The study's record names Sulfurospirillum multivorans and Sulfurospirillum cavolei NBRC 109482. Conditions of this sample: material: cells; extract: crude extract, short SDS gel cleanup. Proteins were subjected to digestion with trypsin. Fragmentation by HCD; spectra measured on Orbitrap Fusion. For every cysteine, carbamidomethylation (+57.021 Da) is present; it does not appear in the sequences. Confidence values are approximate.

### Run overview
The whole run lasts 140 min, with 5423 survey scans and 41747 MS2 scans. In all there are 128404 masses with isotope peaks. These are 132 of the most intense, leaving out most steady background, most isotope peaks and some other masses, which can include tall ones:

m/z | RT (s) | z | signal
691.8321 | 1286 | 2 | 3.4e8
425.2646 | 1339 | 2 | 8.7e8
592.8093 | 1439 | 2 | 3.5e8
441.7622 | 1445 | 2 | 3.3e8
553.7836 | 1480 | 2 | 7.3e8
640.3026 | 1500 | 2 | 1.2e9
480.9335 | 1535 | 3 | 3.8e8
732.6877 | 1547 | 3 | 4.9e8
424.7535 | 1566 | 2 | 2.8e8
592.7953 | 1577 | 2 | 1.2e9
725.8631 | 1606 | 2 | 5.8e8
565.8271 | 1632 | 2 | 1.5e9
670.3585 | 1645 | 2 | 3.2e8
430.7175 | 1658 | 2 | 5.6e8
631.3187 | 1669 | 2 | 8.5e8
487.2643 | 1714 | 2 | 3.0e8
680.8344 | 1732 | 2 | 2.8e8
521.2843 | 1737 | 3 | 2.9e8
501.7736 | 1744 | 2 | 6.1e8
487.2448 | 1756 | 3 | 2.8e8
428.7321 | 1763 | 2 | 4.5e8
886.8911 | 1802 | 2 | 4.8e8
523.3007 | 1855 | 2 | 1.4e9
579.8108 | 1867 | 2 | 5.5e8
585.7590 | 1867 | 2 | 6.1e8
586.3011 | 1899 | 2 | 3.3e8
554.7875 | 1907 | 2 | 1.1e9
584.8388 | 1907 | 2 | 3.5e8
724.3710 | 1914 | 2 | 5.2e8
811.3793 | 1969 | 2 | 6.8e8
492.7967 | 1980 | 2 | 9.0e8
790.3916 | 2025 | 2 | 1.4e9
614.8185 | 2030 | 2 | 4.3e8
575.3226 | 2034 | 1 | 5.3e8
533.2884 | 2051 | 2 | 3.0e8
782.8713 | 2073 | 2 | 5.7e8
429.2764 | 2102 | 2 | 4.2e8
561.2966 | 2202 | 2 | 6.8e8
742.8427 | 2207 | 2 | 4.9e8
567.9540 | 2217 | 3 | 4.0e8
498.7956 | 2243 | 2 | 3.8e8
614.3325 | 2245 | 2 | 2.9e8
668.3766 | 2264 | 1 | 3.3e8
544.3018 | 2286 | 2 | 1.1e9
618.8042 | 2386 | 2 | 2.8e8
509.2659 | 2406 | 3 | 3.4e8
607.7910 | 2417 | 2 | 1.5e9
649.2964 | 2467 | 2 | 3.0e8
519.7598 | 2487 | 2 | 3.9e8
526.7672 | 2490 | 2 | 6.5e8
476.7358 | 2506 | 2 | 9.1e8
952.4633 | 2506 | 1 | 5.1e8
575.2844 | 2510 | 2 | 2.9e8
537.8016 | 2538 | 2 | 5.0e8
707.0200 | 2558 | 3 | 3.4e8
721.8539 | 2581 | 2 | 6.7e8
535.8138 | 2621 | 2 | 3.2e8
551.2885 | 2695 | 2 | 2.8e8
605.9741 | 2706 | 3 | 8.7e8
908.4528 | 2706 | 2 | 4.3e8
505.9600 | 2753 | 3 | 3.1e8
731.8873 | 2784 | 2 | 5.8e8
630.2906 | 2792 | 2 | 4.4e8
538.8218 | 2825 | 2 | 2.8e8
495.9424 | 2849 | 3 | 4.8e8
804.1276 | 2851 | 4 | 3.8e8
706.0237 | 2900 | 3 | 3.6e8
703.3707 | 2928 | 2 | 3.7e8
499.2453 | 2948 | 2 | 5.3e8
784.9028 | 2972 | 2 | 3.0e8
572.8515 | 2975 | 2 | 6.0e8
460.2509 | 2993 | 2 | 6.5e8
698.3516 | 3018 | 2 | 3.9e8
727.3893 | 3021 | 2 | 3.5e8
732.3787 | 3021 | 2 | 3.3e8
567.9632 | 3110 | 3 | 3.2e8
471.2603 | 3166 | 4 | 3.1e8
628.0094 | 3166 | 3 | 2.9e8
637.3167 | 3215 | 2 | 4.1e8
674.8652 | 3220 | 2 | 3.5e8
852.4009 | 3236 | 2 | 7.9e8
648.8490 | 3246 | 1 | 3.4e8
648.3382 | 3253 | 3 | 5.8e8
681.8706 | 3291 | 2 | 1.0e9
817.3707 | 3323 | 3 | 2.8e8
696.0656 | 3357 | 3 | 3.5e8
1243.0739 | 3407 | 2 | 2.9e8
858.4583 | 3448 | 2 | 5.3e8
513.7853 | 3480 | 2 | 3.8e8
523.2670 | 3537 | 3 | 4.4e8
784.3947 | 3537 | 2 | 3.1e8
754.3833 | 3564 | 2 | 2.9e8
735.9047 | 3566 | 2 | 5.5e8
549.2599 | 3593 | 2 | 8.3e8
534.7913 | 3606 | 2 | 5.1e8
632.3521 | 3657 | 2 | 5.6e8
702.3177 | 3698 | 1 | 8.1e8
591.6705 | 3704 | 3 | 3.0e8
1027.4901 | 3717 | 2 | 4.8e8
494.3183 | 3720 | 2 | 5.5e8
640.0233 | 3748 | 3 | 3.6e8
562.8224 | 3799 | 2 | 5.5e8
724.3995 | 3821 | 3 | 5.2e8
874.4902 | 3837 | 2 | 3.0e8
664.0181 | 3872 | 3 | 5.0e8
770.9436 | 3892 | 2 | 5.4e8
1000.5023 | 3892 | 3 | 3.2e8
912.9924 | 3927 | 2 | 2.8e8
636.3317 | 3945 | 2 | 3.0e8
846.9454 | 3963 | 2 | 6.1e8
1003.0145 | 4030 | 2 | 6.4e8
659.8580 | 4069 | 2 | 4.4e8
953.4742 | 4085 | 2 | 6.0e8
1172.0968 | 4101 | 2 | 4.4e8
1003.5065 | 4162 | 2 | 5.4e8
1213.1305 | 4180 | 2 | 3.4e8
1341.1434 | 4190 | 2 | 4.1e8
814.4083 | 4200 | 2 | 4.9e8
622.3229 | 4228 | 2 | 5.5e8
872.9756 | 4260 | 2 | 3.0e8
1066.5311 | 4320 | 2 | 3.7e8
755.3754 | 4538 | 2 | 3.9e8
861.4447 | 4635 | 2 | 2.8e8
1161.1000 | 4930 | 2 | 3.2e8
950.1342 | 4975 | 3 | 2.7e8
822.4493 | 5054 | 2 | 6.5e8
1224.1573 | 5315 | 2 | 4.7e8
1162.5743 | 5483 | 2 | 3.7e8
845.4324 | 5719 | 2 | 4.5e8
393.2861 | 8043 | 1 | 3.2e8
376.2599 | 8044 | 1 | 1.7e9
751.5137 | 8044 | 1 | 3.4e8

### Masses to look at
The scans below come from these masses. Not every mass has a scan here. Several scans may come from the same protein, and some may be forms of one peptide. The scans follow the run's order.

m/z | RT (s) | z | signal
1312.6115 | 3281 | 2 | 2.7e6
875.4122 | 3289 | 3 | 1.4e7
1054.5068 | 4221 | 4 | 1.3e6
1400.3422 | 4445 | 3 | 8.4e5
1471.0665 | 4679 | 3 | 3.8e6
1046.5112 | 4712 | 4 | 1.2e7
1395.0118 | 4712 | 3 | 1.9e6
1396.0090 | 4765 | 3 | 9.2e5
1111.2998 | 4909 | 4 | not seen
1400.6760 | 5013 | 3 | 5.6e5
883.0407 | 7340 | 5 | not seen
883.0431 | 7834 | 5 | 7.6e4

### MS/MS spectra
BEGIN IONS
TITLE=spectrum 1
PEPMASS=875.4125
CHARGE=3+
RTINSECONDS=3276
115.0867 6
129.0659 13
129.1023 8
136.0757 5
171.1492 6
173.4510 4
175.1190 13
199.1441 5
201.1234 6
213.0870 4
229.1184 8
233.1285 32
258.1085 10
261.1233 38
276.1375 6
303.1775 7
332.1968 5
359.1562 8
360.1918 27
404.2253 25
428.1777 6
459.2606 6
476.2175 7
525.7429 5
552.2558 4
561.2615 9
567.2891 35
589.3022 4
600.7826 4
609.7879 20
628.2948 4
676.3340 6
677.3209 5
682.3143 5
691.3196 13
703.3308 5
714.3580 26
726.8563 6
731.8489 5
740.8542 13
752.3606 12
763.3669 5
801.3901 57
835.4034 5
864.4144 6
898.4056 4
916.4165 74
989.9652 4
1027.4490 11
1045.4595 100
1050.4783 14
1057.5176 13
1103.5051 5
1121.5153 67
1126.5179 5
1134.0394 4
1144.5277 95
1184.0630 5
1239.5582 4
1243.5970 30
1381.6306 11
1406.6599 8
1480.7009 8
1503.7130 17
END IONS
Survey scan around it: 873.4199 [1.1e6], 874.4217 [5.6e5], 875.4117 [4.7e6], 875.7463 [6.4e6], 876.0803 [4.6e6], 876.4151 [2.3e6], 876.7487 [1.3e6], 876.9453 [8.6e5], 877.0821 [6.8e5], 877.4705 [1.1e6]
First choice: GAETSSIM(+15.99)KEAPYVVEDSFYTQR
Probability: 99%
Explained peaks:
| m/z | ion |
|---|---|
| 1045.4595 | y8 |
| 1144.5277 | y9 |
| 916.4165 | y7 |
| 1121.5153 | b11 |
| 801.3901 | y6 |
| 261.1233 | internal PY |
| 567.2891 | y4 |
| 233.1285 | internal PY-CO |
| 1243.5970 | y10 |
| 360.1918 | internal PYV |
| 714.3580 | y5 |
| 404.2253 | y3 |
| 609.7879 | b12²⁺ |
| 1503.7130 | y12 |
| 1050.4783 | b10 |
| 175.1190 | y1 |
| 1057.5176 | b11-CH4SO |
| 691.3196 | b13²⁺ |
| 740.8542 | b14²⁺ |
| 129.0659 | b2 |
| 752.3606 | y12²⁺ |
| 1027.4490 | y8-H2O |
| 1381.6306 | b13 |
| 258.1085 | b3 |
| 561.2615 | b11²⁺ |
| 1406.6599 | y11 |
| 359.1562 | b4 |
| 1480.7009 | b14 |
| 229.1184 | internal VE |
| 303.1775 | y2 |
| 476.2175 | internal M(+15.99)KEA |
| 276.1375 | internal M(+15.99)K |
| 201.1234 | internal SI |
| 171.1492 | internal VV-CO |
| 428.1777 | b5-H2O |
| 459.2606 | internal PYVV |
| 1126.5179 | y9-H2O |
| 136.0757 | imm. Y |
| 731.8489 | b14-H2O²⁺ |
| 1184.0630 | y20²⁺ |
| 703.3308 | internal PYVVED |
| 1103.5051 | b11-H2O |
| 199.1441 | internal VV |
| 525.7429 | b10²⁺ |
| 682.3143 | b13-H2O²⁺ |
| 600.7826 | b12-H2O²⁺ |
| 989.9652 | y16²⁺ |
| 898.4056 | y7-H2O |
| 552.2558 | b11-H2O²⁺ |
| 628.2948 | b7-H2O |

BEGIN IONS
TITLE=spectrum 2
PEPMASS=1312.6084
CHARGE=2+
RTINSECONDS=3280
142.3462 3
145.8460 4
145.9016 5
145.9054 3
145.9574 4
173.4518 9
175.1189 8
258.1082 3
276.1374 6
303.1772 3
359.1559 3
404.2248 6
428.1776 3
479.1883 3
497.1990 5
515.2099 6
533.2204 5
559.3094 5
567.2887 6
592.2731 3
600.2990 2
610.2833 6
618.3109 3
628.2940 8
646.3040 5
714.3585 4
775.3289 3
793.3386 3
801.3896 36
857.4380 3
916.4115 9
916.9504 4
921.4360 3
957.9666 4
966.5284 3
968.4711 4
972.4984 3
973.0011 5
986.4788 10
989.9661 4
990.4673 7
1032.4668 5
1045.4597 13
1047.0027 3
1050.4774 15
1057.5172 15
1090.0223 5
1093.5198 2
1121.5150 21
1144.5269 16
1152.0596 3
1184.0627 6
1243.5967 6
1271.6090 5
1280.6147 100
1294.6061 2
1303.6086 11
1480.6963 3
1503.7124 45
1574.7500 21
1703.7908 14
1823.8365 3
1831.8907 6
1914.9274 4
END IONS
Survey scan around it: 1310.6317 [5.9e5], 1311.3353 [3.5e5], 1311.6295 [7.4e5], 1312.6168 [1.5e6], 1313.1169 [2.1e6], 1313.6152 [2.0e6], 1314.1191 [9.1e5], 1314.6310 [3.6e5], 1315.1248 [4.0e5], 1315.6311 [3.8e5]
Same neutral mass as scan 1, at another charge and at about the same time. Recurring here: that scan's y6, y7, y8, y9, y10, y12, y16²⁺ and y20²⁺.
First choice: GAETSSIM(+15.99)KEAPYVVEDSFYTQR
Probability: 99%
Explained peaks:
| m/z | ion |
|---|---|
| 1280.6147 | precursor-CH4SO²⁺ |
| 1503.7124 | y12 |
| 801.3896 | y6 |
| 1121.5150 | b11 |
| 1574.7500 | y13 |
| 1144.5269 | y9 |
| 1057.5172 | b11-CH4SO |
| 1050.4774 | b10 |
| 1703.7908 | y14 |
| 1045.4597 | y8 |
| 1303.6086 | precursor-H2O²⁺ |
| 986.4788 | b10-CH4SO |
| 916.4115 | y7 |
| 175.1189 | y1 |
| 628.2940 | b7-H2O |
| 990.4673 | y16²⁺ isotope |
| 276.1374 | internal M(+15.99)K |
| 1831.8907 | y15 |
| 404.2248 | y3 |
| 1243.5967 | y10 |
| 567.2887 | y4 |
| 1184.0627 | y20²⁺ |
| 515.2099 | b6-H2O |
| 533.2204 | b6 |
| 1090.0223 | y18²⁺ |
| 646.3040 | b7 |
| 1032.4668 | b10-H2O |
| 989.9661 | y16²⁺ |
| 1914.9274 | y16-CH4SO |
| 957.9666 | y16-CH4SO²⁺ |
| 714.3585 | y5 |
| 921.4360 | b9 |
| 303.1772 | y2 |
| 775.3289 | b8-H2O |
| 258.1082 | b3 |
| 1480.6963 | b14 |
| 793.3386 | b8 |
| 359.1559 | b4 |
| 857.4380 | b9-CH4SO |
| 618.3109 | a7 |
| 1152.0596 | y20-CH4SO²⁺ |
| 1823.8365 | b17 |
| 428.1776 | b5-H2O |
| 1093.5198 | a11 |

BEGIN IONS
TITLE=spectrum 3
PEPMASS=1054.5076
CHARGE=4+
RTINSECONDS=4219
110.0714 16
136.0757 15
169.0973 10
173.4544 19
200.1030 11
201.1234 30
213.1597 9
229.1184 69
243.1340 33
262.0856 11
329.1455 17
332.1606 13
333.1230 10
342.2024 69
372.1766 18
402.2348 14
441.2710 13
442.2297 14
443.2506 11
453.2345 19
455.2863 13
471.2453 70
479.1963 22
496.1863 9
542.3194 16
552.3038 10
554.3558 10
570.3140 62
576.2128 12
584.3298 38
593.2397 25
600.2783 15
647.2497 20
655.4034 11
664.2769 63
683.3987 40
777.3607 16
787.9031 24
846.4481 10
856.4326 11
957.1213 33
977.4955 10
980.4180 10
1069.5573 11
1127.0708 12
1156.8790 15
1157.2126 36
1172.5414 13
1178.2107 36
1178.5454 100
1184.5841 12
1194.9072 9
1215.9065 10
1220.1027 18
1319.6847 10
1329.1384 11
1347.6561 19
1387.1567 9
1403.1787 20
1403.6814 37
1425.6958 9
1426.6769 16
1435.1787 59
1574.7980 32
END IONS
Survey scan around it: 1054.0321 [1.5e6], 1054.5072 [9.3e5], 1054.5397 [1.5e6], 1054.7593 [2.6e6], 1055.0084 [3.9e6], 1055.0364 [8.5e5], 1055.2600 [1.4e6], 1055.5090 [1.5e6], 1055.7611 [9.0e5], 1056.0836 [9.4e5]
First choice: VELEVLPAYM(+15.99)NAPDAM(+15.99)ADDAIEIHPGTPNVYFTNHISK
Probability: 90%
Explained peaks:
| m/z | ion |
|---|---|
| 1178.5454 | y32³⁺ isotope |
| 471.2453 | b4 |
| 342.2024 | b3 |
| 229.1184 | b2 |
| 664.2769 | internal PAYM(+15.99)NA |
| 570.3140 | b5 |
| 1435.1787 | y26²⁺ |
| 683.3987 | b6 |
| 1403.6814 | y26-CH4SO²⁺ isotope |
| 1178.2107 | y32³⁺ |
| 957.1213 | y26³⁺ |
| 243.1340 | internal EL |
| 1574.7980 | y14 |
| 201.1234 | a2 |
| 593.2397 | internal PAYM(+15.99)N |
| 787.9031 | y14²⁺ |
| 479.1963 | internal PAYM(+15.99) |
| 1403.1787 | y26-CH4SO²⁺ |
| 453.2345 | b4-H2O |
| 1220.1027 | y22²⁺ |
| 372.1766 | internal ELE |
| 542.3194 | a5 |
| 110.0714 | imm. H |
| 136.0757 | imm. Y |
| 455.2863 | internal LEVL |
| 332.1606 | internal PAY |
| 1127.0708 | y20²⁺ |
| 1184.5841 | y21²⁺ |
| 262.0856 | internal M(+15.99)N |
| 856.4326 | y15²⁺ |
| 655.4034 | a6 |
| 1329.1384 | y24²⁺ |
| 443.2506 | a4 |
| 1069.5573 | y19²⁺ |
| 169.0973 | internal PA |
| 846.4481 | y7 |
| 552.3038 | b5-H2O |
| 977.4955 | y17²⁺ |
| 1319.6847 | y11 |
| 1215.9065 | y33³⁺ |
| 333.1230 | internal M(+15.99)NA |
| 496.1863 | internal AYM(+15.99)N |
| 213.1597 | internal VL |

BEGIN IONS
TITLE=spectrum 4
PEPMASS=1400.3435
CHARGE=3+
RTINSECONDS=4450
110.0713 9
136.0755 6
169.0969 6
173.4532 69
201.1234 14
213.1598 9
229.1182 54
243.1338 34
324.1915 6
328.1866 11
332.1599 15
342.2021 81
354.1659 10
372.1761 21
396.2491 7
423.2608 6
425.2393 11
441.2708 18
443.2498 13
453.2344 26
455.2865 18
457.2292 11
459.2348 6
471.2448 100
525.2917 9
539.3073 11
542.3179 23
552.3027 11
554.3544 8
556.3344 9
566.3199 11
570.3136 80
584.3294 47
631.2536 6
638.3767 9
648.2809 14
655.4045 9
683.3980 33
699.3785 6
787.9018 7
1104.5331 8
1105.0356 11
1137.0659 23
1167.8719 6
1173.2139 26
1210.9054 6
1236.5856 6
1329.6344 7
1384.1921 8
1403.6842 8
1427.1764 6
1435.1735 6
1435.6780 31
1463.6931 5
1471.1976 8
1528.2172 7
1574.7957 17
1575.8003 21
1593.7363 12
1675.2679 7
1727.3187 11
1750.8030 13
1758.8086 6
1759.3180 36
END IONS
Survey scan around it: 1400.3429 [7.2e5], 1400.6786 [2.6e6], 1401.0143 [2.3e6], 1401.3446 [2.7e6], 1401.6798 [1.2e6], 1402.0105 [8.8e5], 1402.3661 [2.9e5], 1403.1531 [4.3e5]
Relative to scan 3, this peptide measures about 15.99 Da lighter. Recurring here: scan 3's b2, b3, b4, b5, b6, y14 and y14²⁺. Moved by the same mass, divided by the ion's charge: that scan's y26²⁺ to 1427.1764.
First choice: VELEVLPAYM(+15.99)NAPDAMADDAIEIHPGTPNVYFTNHISK
Probability: 55%
Explained peaks:
| m/z | ion |
|---|---|
| 471.2448 | b4 |
| 342.2021 | b3 |
| 570.3136 | b5 |
| 229.1182 | b2 |
| 243.1338 | internal EL |
| 683.3980 | b6 |
| 453.2344 | b4-H2O |
| 542.3179 | a5 |
| 372.1761 | internal ELE |
| 1575.8003 | y14 isotope |
| 455.2865 | internal LEVL |
| 1574.7957 | y14 |
| 332.1599 | internal PAY |
| 201.1234 | a2 |
| 443.2498 | a4 |
| 552.3027 | b5-H2O |
| 354.1659 | internal ELE-H2O |
| 655.4045 | a6 |
| 110.0713 | imm. H |
| 213.1598 | internal VL |
| 1403.6842 | y12-NH3 |
| 1329.6344 | b12-NH3 |
| 787.9018 | y14²⁺ |
| 1427.1764 | y26²⁺ |
| 324.1915 | b3-H2O |
| 136.0755 | imm. Y |
| 1758.8086 | y32²⁺ |
| 169.0969 | internal PA |
| 699.3785 | y6 |

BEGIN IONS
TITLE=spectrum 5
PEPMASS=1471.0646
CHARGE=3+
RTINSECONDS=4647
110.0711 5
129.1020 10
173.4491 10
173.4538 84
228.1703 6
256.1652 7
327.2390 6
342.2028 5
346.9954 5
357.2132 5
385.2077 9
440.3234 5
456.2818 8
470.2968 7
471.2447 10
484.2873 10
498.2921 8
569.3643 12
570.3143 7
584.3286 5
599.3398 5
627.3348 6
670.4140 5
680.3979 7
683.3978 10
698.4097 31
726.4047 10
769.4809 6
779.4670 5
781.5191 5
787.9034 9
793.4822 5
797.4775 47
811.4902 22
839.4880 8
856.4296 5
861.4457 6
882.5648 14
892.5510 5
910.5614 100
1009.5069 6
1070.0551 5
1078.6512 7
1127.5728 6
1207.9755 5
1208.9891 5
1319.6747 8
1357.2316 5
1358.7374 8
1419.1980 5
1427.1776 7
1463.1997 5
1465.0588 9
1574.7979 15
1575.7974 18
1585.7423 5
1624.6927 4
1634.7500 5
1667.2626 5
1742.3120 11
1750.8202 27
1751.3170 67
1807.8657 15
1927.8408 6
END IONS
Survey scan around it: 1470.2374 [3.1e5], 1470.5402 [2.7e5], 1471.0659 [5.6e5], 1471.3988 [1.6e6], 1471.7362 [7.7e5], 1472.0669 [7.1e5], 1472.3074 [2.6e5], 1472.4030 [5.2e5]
Relative to scan 3, this peptide measures about 196.17 Da heavier. The peaks in common include that scan's y11, y14, y14²⁺ and y15²⁺.
First choice: VKVELEVLPAYMN(+0.98)APDAMADDAIEIHPGTPNVYFTNHISK
Probability: 75%
Explained peaks:
| m/z | ion |
|---|---|
| 910.5614 | b8 |
| 1751.3170 | y32²⁺ |
| 797.4775 | b7 |
| 698.4097 | b6 |
| 1575.7974 | y14 isotope |
| 1574.7979 | y14 |
| 1807.8657 | y33²⁺ |
| 882.5648 | a8 |
| 569.3643 | b5 |
| 1742.3120 | y32-H2O²⁺ |
| 471.2447 | internal VELE |
| 484.2873 | y4 |
| 129.1020 | y1-H2O |
| 1465.0588 | precursor-H2O³⁺ |
| 787.9034 | y14²⁺ |
| 456.2818 | b4 |
| 1319.6747 | y11 |
| 1427.1776 | y26²⁺ |
| 1078.6512 | b10 |
| 680.3979 | b6-H2O |
| 470.2968 | internal KVEL |
| 327.2390 | b3 |
| 228.1703 | b2 |
| 1009.5069 | y8 |
| 769.4809 | a7 |
| 1585.7423 | y29²⁺ |
| 1667.2626 | y30²⁺ |
| 670.4140 | a6 |
| 1419.1980 | b26²⁺ |
| 856.4296 | y15²⁺ |
| 357.2132 | internal KVE |
| 342.2028 | internal VEL |
| 779.4670 | b7-H2O |
| 892.5510 | b8-H2O |
| 110.0711 | imm. H |

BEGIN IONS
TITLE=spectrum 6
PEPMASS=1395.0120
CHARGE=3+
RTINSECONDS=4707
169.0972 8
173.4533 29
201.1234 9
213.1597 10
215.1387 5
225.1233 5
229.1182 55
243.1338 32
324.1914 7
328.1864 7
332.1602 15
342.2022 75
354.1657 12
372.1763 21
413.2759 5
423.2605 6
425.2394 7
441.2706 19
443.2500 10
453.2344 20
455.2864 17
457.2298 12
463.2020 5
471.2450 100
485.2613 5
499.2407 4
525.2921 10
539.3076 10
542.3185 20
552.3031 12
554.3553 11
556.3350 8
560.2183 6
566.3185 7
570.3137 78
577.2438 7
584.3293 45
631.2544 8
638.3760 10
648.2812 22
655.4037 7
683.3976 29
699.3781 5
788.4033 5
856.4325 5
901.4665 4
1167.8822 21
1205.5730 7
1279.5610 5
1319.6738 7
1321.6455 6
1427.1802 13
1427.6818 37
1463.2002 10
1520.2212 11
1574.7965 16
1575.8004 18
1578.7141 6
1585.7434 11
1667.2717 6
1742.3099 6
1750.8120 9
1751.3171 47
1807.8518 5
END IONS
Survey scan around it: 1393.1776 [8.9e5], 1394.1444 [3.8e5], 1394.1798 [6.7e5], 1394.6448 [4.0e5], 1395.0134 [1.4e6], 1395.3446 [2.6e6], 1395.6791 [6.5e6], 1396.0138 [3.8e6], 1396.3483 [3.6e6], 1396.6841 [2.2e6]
Against scan 3, the neutral mass is about 31.99 Da lighter. The peaks in common include scan 3's b2, b3, b4, b5, b6, y11, y14 and y15²⁺.
First choice: VELEVLPAYMNAPDAMADDAIEIHPGTPNVYFTNHISK
Probability: 90%
Explained peaks:
| m/z | ion |
|---|---|
| 471.2450 | b4 |
| 570.3137 | b5 |
| 342.2022 | b3 |
| 229.1182 | b2 |
| 1427.6818 | y26²⁺ isotope |
| 243.1338 | internal EL |
| 683.3976 | b6 |
| 648.2812 | internal PAYMNA |
| 372.1763 | internal ELE |
| 453.2344 | b4-H2O |
| 542.3185 | a5 |
| 1575.8004 | y14 isotope |
| 455.2864 | internal LEVL |
| 1574.7965 | y14 |
| 332.1602 | internal PAY |
| 1427.1802 | y26²⁺ |
| 552.3031 | b5-H2O |
| 354.1657 | internal ELE-H2O |
| 443.2500 | a4 |
| 213.1597 | internal VL |
| 201.1234 | a2 |
| 1750.8120 | y32²⁺ |
| 169.0972 | internal PA |
| 577.2438 | internal PAYMN |
| 655.4037 | a6 |
| 324.1914 | b3-H2O |
| 1319.6738 | y11 |
| 1742.3099 | y32-NH3²⁺ |
| 463.2020 | internal PAYM |
| 215.1387 | internal EL-CO |
| 225.1233 | internal EL-H2O |
| 856.4325 | y15²⁺ |
| 699.3781 | y6 |

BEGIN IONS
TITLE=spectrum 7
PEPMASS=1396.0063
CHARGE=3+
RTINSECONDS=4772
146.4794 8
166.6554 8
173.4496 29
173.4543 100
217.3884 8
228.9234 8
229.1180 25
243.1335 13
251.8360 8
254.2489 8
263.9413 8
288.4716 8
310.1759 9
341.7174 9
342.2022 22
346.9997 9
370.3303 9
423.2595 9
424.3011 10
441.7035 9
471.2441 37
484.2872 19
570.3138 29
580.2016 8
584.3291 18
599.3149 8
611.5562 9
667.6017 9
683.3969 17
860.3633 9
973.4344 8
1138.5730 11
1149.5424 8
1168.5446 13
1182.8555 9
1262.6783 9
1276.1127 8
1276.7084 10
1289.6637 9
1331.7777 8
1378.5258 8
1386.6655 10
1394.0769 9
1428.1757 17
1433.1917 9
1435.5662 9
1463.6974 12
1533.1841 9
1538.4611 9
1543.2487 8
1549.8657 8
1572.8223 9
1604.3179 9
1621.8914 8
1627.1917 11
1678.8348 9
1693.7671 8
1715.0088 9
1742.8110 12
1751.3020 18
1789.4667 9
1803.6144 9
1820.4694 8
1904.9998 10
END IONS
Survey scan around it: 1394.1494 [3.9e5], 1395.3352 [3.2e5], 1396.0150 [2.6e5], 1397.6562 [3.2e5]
First choice: VELEVLPAYMNAPDAMADDAIEIHPGTPNVYFTN(+0.98)HISK with an M+2 precursor
Probability: 55%
Explained peaks:
| m/z | ion |
|---|---|
| 471.2441 | b4 |
| 570.3138 | b5 |
| 229.1180 | b2 |
| 342.2022 | b3 |
| 484.2872 | y4 |
| 1751.3020 | y32²⁺ |
| 683.3969 | b6 |
| 1742.8110 | b32²⁺ |
| 1693.7671 | y31-H2O²⁺ |
| 599.3149 | y5 |

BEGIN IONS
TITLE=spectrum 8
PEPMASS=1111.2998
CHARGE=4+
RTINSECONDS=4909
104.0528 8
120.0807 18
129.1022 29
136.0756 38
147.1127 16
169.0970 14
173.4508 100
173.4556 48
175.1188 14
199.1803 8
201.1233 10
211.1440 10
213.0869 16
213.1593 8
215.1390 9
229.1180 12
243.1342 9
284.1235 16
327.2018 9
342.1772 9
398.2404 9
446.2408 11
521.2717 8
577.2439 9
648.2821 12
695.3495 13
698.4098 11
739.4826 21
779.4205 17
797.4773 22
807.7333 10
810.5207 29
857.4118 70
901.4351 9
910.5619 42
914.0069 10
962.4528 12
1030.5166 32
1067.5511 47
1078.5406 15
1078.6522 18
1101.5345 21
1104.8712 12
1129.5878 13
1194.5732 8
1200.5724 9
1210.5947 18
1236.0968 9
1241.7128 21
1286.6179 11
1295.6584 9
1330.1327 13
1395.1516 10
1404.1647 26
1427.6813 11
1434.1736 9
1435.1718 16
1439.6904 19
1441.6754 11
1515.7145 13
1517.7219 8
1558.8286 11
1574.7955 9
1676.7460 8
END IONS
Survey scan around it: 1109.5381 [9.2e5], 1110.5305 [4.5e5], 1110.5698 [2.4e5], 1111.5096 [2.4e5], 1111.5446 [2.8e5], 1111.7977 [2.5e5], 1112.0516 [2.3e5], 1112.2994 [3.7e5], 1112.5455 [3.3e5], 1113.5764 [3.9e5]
Against scan 3, this peptide measures about 227.17 Da heavier. Recurring here: scan 3's y14 and y26²⁺. Moved by the same mass: scan 3's b4 to 698.4098 (b6 here), b5 to 797.4773 (b7 here), b6 to 910.5619 (b8 here).
First choice: VKVELEVLPAYM(+15.99)NAPDAM(+15.99)ADDAIEIHPGTPNVYFTNHISK
Probability: 60%
Explained peaks:
| m/z | ion |
|---|---|
| 910.5619 | b8 |
| 136.0756 | imm. Y |
| 129.1022 | y1-H2O |
| 797.4773 | b7 |
| 1241.7128 | b11 |
| 120.0807 | imm. F |
| 1078.6522 | b10 |
| 147.1127 | y1 |
| 1435.1718 | y26²⁺ |
| 284.1235 | internal APD |
| 698.4098 | b6 |
| 211.1440 | b2-NH3 |
| 1574.7955 | y14 |
| 1236.0968 | b23-H2O²⁺ |
| 104.0528 | imm. M |

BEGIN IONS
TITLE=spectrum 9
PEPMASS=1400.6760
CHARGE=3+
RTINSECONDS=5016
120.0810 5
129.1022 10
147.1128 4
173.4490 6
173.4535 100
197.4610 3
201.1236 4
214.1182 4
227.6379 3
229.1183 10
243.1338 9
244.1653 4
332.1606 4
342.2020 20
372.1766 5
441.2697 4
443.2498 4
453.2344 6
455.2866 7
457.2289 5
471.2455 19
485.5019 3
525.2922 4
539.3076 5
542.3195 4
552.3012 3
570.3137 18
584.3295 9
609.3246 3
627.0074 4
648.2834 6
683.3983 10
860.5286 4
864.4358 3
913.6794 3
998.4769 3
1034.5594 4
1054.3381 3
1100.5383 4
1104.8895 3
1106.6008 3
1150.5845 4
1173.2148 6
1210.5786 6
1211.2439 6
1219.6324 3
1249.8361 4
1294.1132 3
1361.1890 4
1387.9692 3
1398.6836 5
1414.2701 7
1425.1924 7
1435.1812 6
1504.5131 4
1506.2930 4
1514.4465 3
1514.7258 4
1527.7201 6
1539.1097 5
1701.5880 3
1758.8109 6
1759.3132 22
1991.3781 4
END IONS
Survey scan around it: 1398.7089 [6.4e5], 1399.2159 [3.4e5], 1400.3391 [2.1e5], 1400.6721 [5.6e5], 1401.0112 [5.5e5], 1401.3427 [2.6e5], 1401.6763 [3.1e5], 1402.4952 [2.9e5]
First choice: VELEVLPAYMNAPDAMADDAIEIHP(+15.99)GTPNVYFTNHISK with an M+1 precursor
Probability: 25%
Other contenders: VELEVLPAYMNAPDAMADDAIEIH(+15.99)PGTPNVYFTNHISK with an M+1 precursor (prob. 15%); VELEVLPAYMNAPDAMADDAIEIHPGTPNVYFTNH(+15.99)ISK with an M+1 precursor (prob. 15%); VELEVLPAYMNAPDAM(+15.99)ADDAIEIHPGTPNVYFTNHISK with an M+1 precursor (prob. 5%)
The peaks do not settle the modification site.
Explained peaks, assuming the first:
| m/z | ion |
|---|---|
| 1759.3132 | y32²⁺ isotope |
| 342.2020 | b3 |
| 471.2455 | b4 |
| 570.3137 | b5 |
| 229.1183 | b2 |
| 683.3983 | b6 |
| 129.1022 | y1-H2O |
| 455.2866 | internal LEVL |
| 1527.7201 | y28²⁺ |
| 1435.1812 | y26²⁺ |
| 648.2834 | internal PAYMNA |
| 1758.8109 | y32²⁺ |
| 453.2344 | b4-H2O |
| 120.0810 | imm. F |
| 372.1766 | internal ELE |
| 542.3195 | a5 |
| 147.1128 | y1 |
| 443.2498 | a4 |
| 201.1236 | a2 |
| 332.1606 | internal PAY |
| 552.3012 | b5-H2O |
| 864.4358 | y15²⁺ |

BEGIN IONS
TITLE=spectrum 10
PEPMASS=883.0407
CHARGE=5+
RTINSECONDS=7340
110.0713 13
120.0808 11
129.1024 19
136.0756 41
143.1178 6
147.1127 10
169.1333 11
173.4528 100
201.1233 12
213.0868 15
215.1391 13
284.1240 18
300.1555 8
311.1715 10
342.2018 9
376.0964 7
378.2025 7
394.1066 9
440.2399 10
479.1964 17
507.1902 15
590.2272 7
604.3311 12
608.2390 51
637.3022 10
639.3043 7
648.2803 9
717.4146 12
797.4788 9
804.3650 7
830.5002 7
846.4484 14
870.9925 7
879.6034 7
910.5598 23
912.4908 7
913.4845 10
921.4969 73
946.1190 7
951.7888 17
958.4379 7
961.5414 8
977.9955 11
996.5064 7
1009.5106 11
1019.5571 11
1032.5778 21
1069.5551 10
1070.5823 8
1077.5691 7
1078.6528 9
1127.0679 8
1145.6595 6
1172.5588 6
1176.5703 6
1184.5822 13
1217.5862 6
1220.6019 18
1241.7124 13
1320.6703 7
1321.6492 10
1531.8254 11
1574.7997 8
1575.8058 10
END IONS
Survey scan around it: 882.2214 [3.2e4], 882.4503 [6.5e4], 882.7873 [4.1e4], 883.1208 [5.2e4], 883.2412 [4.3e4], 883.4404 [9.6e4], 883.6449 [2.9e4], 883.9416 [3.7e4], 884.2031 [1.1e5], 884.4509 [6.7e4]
First choice: VKVELEVLPAYMNAPDAMADDAIEIHPGTPNVYFTNHISK with an M+1 precursor
Probability: 50%
Other contenders: VKVELEVLPAYMN(+0.98)APDAMADDAIEIHPGTPNVYFTNHISK (prob. 25%); VKVELEVLPAYMNAPDAMADDAIEIHPGTPN(+0.98)VYFTNHISK (prob. 5%)
Explained peaks, assuming the first:
| m/z | ion |
|---|---|
| 136.0756 | imm. Y |
| 910.5598 | b8 |
| 129.1024 | y1-H2O |
| 1220.6019 | b23-NH3²⁺ |
| 284.1240 | internal APD |
| 951.7888 | y26³⁺ |
| 846.4484 | y7 |
| 110.0713 | imm. H |
| 1184.5822 | y21²⁺ |
| 1241.7124 | b11 |
| 977.9955 | b18-NH3²⁺ |
| 120.0808 | imm. F |
| 1009.5106 | y8 |
| 147.1127 | y1 |
| 1069.5551 | y19²⁺ |
| 311.1715 | internal PNV |
| 1575.8058 | y14 isotope |
| 648.2803 | internal PAYMNA |
| 797.4788 | b7 |
| 1078.6528 | b10 |
| 342.2018 | internal VEL |
| 1574.7997 | y14 |
| 1127.0679 | y20²⁺ |
| 300.1555 | internal DAI |
| 1172.5588 | b22²⁺ |

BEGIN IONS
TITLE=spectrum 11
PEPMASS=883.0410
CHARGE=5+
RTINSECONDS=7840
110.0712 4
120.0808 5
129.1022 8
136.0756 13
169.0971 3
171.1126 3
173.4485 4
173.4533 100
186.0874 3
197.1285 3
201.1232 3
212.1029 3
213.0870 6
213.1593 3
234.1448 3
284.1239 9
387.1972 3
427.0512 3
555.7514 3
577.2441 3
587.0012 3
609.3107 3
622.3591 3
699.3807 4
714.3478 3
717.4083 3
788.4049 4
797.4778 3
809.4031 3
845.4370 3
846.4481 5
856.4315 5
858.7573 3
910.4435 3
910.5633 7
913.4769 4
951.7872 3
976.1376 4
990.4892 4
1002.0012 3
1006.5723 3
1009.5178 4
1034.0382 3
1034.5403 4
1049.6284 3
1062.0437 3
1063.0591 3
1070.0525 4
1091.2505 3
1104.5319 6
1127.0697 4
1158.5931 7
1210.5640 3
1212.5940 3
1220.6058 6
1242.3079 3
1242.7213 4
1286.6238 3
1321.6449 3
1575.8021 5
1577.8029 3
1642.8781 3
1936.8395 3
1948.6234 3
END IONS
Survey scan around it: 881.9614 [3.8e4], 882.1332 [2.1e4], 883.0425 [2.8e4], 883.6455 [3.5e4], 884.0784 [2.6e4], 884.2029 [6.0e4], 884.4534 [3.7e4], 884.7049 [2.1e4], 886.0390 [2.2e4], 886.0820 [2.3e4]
First choice: VKVELEVLPAYMNAPDAMADDAIEIHPGTPN(+0.98)VYFTNHISK
Probability: 80%
Explained peaks:
| m/z | ion |
|---|---|
| 136.0756 | imm. Y |
| 284.1239 | internal APD |
| 129.1022 | y1-H2O |
| 910.5633 | b8 |
| 1220.6058 | y22²⁺ |
| 846.4481 | y7 |
| 120.0808 | imm. F |
| 1575.8021 | y14 |
| 1070.0525 | y19²⁺ |
| 1009.5178 | y8 |
| 110.0712 | imm. H |
| 699.3807 | y6 |
| 788.4049 | y14²⁺ |
| 913.4769 | y16²⁺ |
| 1034.5403 | y18²⁺ |
| 797.4778 | b7 |
| 577.2441 | internal PAYMN |
| 234.1448 | y2 |
| 1321.6449 | y24²⁺ |
| 609.3107 | y16³⁺ |

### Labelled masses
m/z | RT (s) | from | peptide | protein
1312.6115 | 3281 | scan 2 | GAETSSIM(+15.99)KEAPYVVEDSFYTQR | Aldehyde oxidoreductase (A0AA86AMD8)
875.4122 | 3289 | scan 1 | GAETSSIM(+15.99)KEAPYVVEDSFYTQR | Aldehyde oxidoreductase (A0AA86AMD8)
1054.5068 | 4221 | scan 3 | VELEVLPAYM(+15.99)NAPDAM(+15.99)ADDAIEIHPGTPNVYFTNHISK | Aldehyde oxidoreductase (A0AA86AMD8)
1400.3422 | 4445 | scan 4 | VELEVLPAYM(+15.99)NAPDAMADDAIEIHPGTPNVYFTNHISK (uncertain) | Aldehyde oxidoreductase (A0AA86AMD8), if the peptide is right
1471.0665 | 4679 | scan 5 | VKVELEVLPAYMN(+0.98)APDAMADDAIEIHPGTPNVYFTNHISK (uncertain) | Aldehyde oxidoreductase (A0AA86AMD8), if the peptide is right
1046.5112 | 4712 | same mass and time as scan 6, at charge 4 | VELEVLPAYMNAPDAMADDAIEIHPGTPNVYFTNHISK | Aldehyde oxidoreductase (A0AA86AMD8)
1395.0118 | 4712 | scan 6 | VELEVLPAYMNAPDAMADDAIEIHPGTPNVYFTNHISK | Aldehyde oxidoreductase (A0AA86AMD8)
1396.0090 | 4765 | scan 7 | VELEVLPAYMNAPDAMADDAIEIHPGTPNVYFTN(+0.98)HISK with an M+2 precursor (uncertain) | Aldehyde oxidoreductase (A0AA86AMD8), if the peptide is right
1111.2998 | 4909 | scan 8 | VKVELEVLPAYM(+15.99)NAPDAM(+15.99)ADDAIEIHPGTPNVYFTNHISK (uncertain) | Aldehyde oxidoreductase (A0AA86AMD8), if the peptide is right
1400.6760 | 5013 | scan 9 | VELEVLPAYMNAPDAMADDAIEIHP(+15.99)GTPNVYFTNHISK with an M+1 precursor (only a guess) | Aldehyde oxidoreductase (A0AA86AMD8), if the peptide is right
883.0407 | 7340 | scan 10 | VKVELEVLPAYMNAPDAMADDAIEIHPGTPNVYFTNHISK with an M+1 precursor (only a guess) | Aldehyde oxidoreductase (A0AA86AMD8), if the peptide is right
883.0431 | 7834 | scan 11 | VKVELEVLPAYMNAPDAMADDAIEIHPGTPN(+0.98)VYFTNHISK (uncertain) | Aldehyde oxidoreductase (A0AA86AMD8), if the peptide is right

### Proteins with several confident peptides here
- Scans 1, 2, 3 and 6: 2 peptides of Aldehyde oxidoreductase (SMUL_2101, A0AA86AMD8). These scans cover residues 301-361 of its 906 residues. Scans 4, 5, 7, 8, 9, 10 and 11 may belong here too.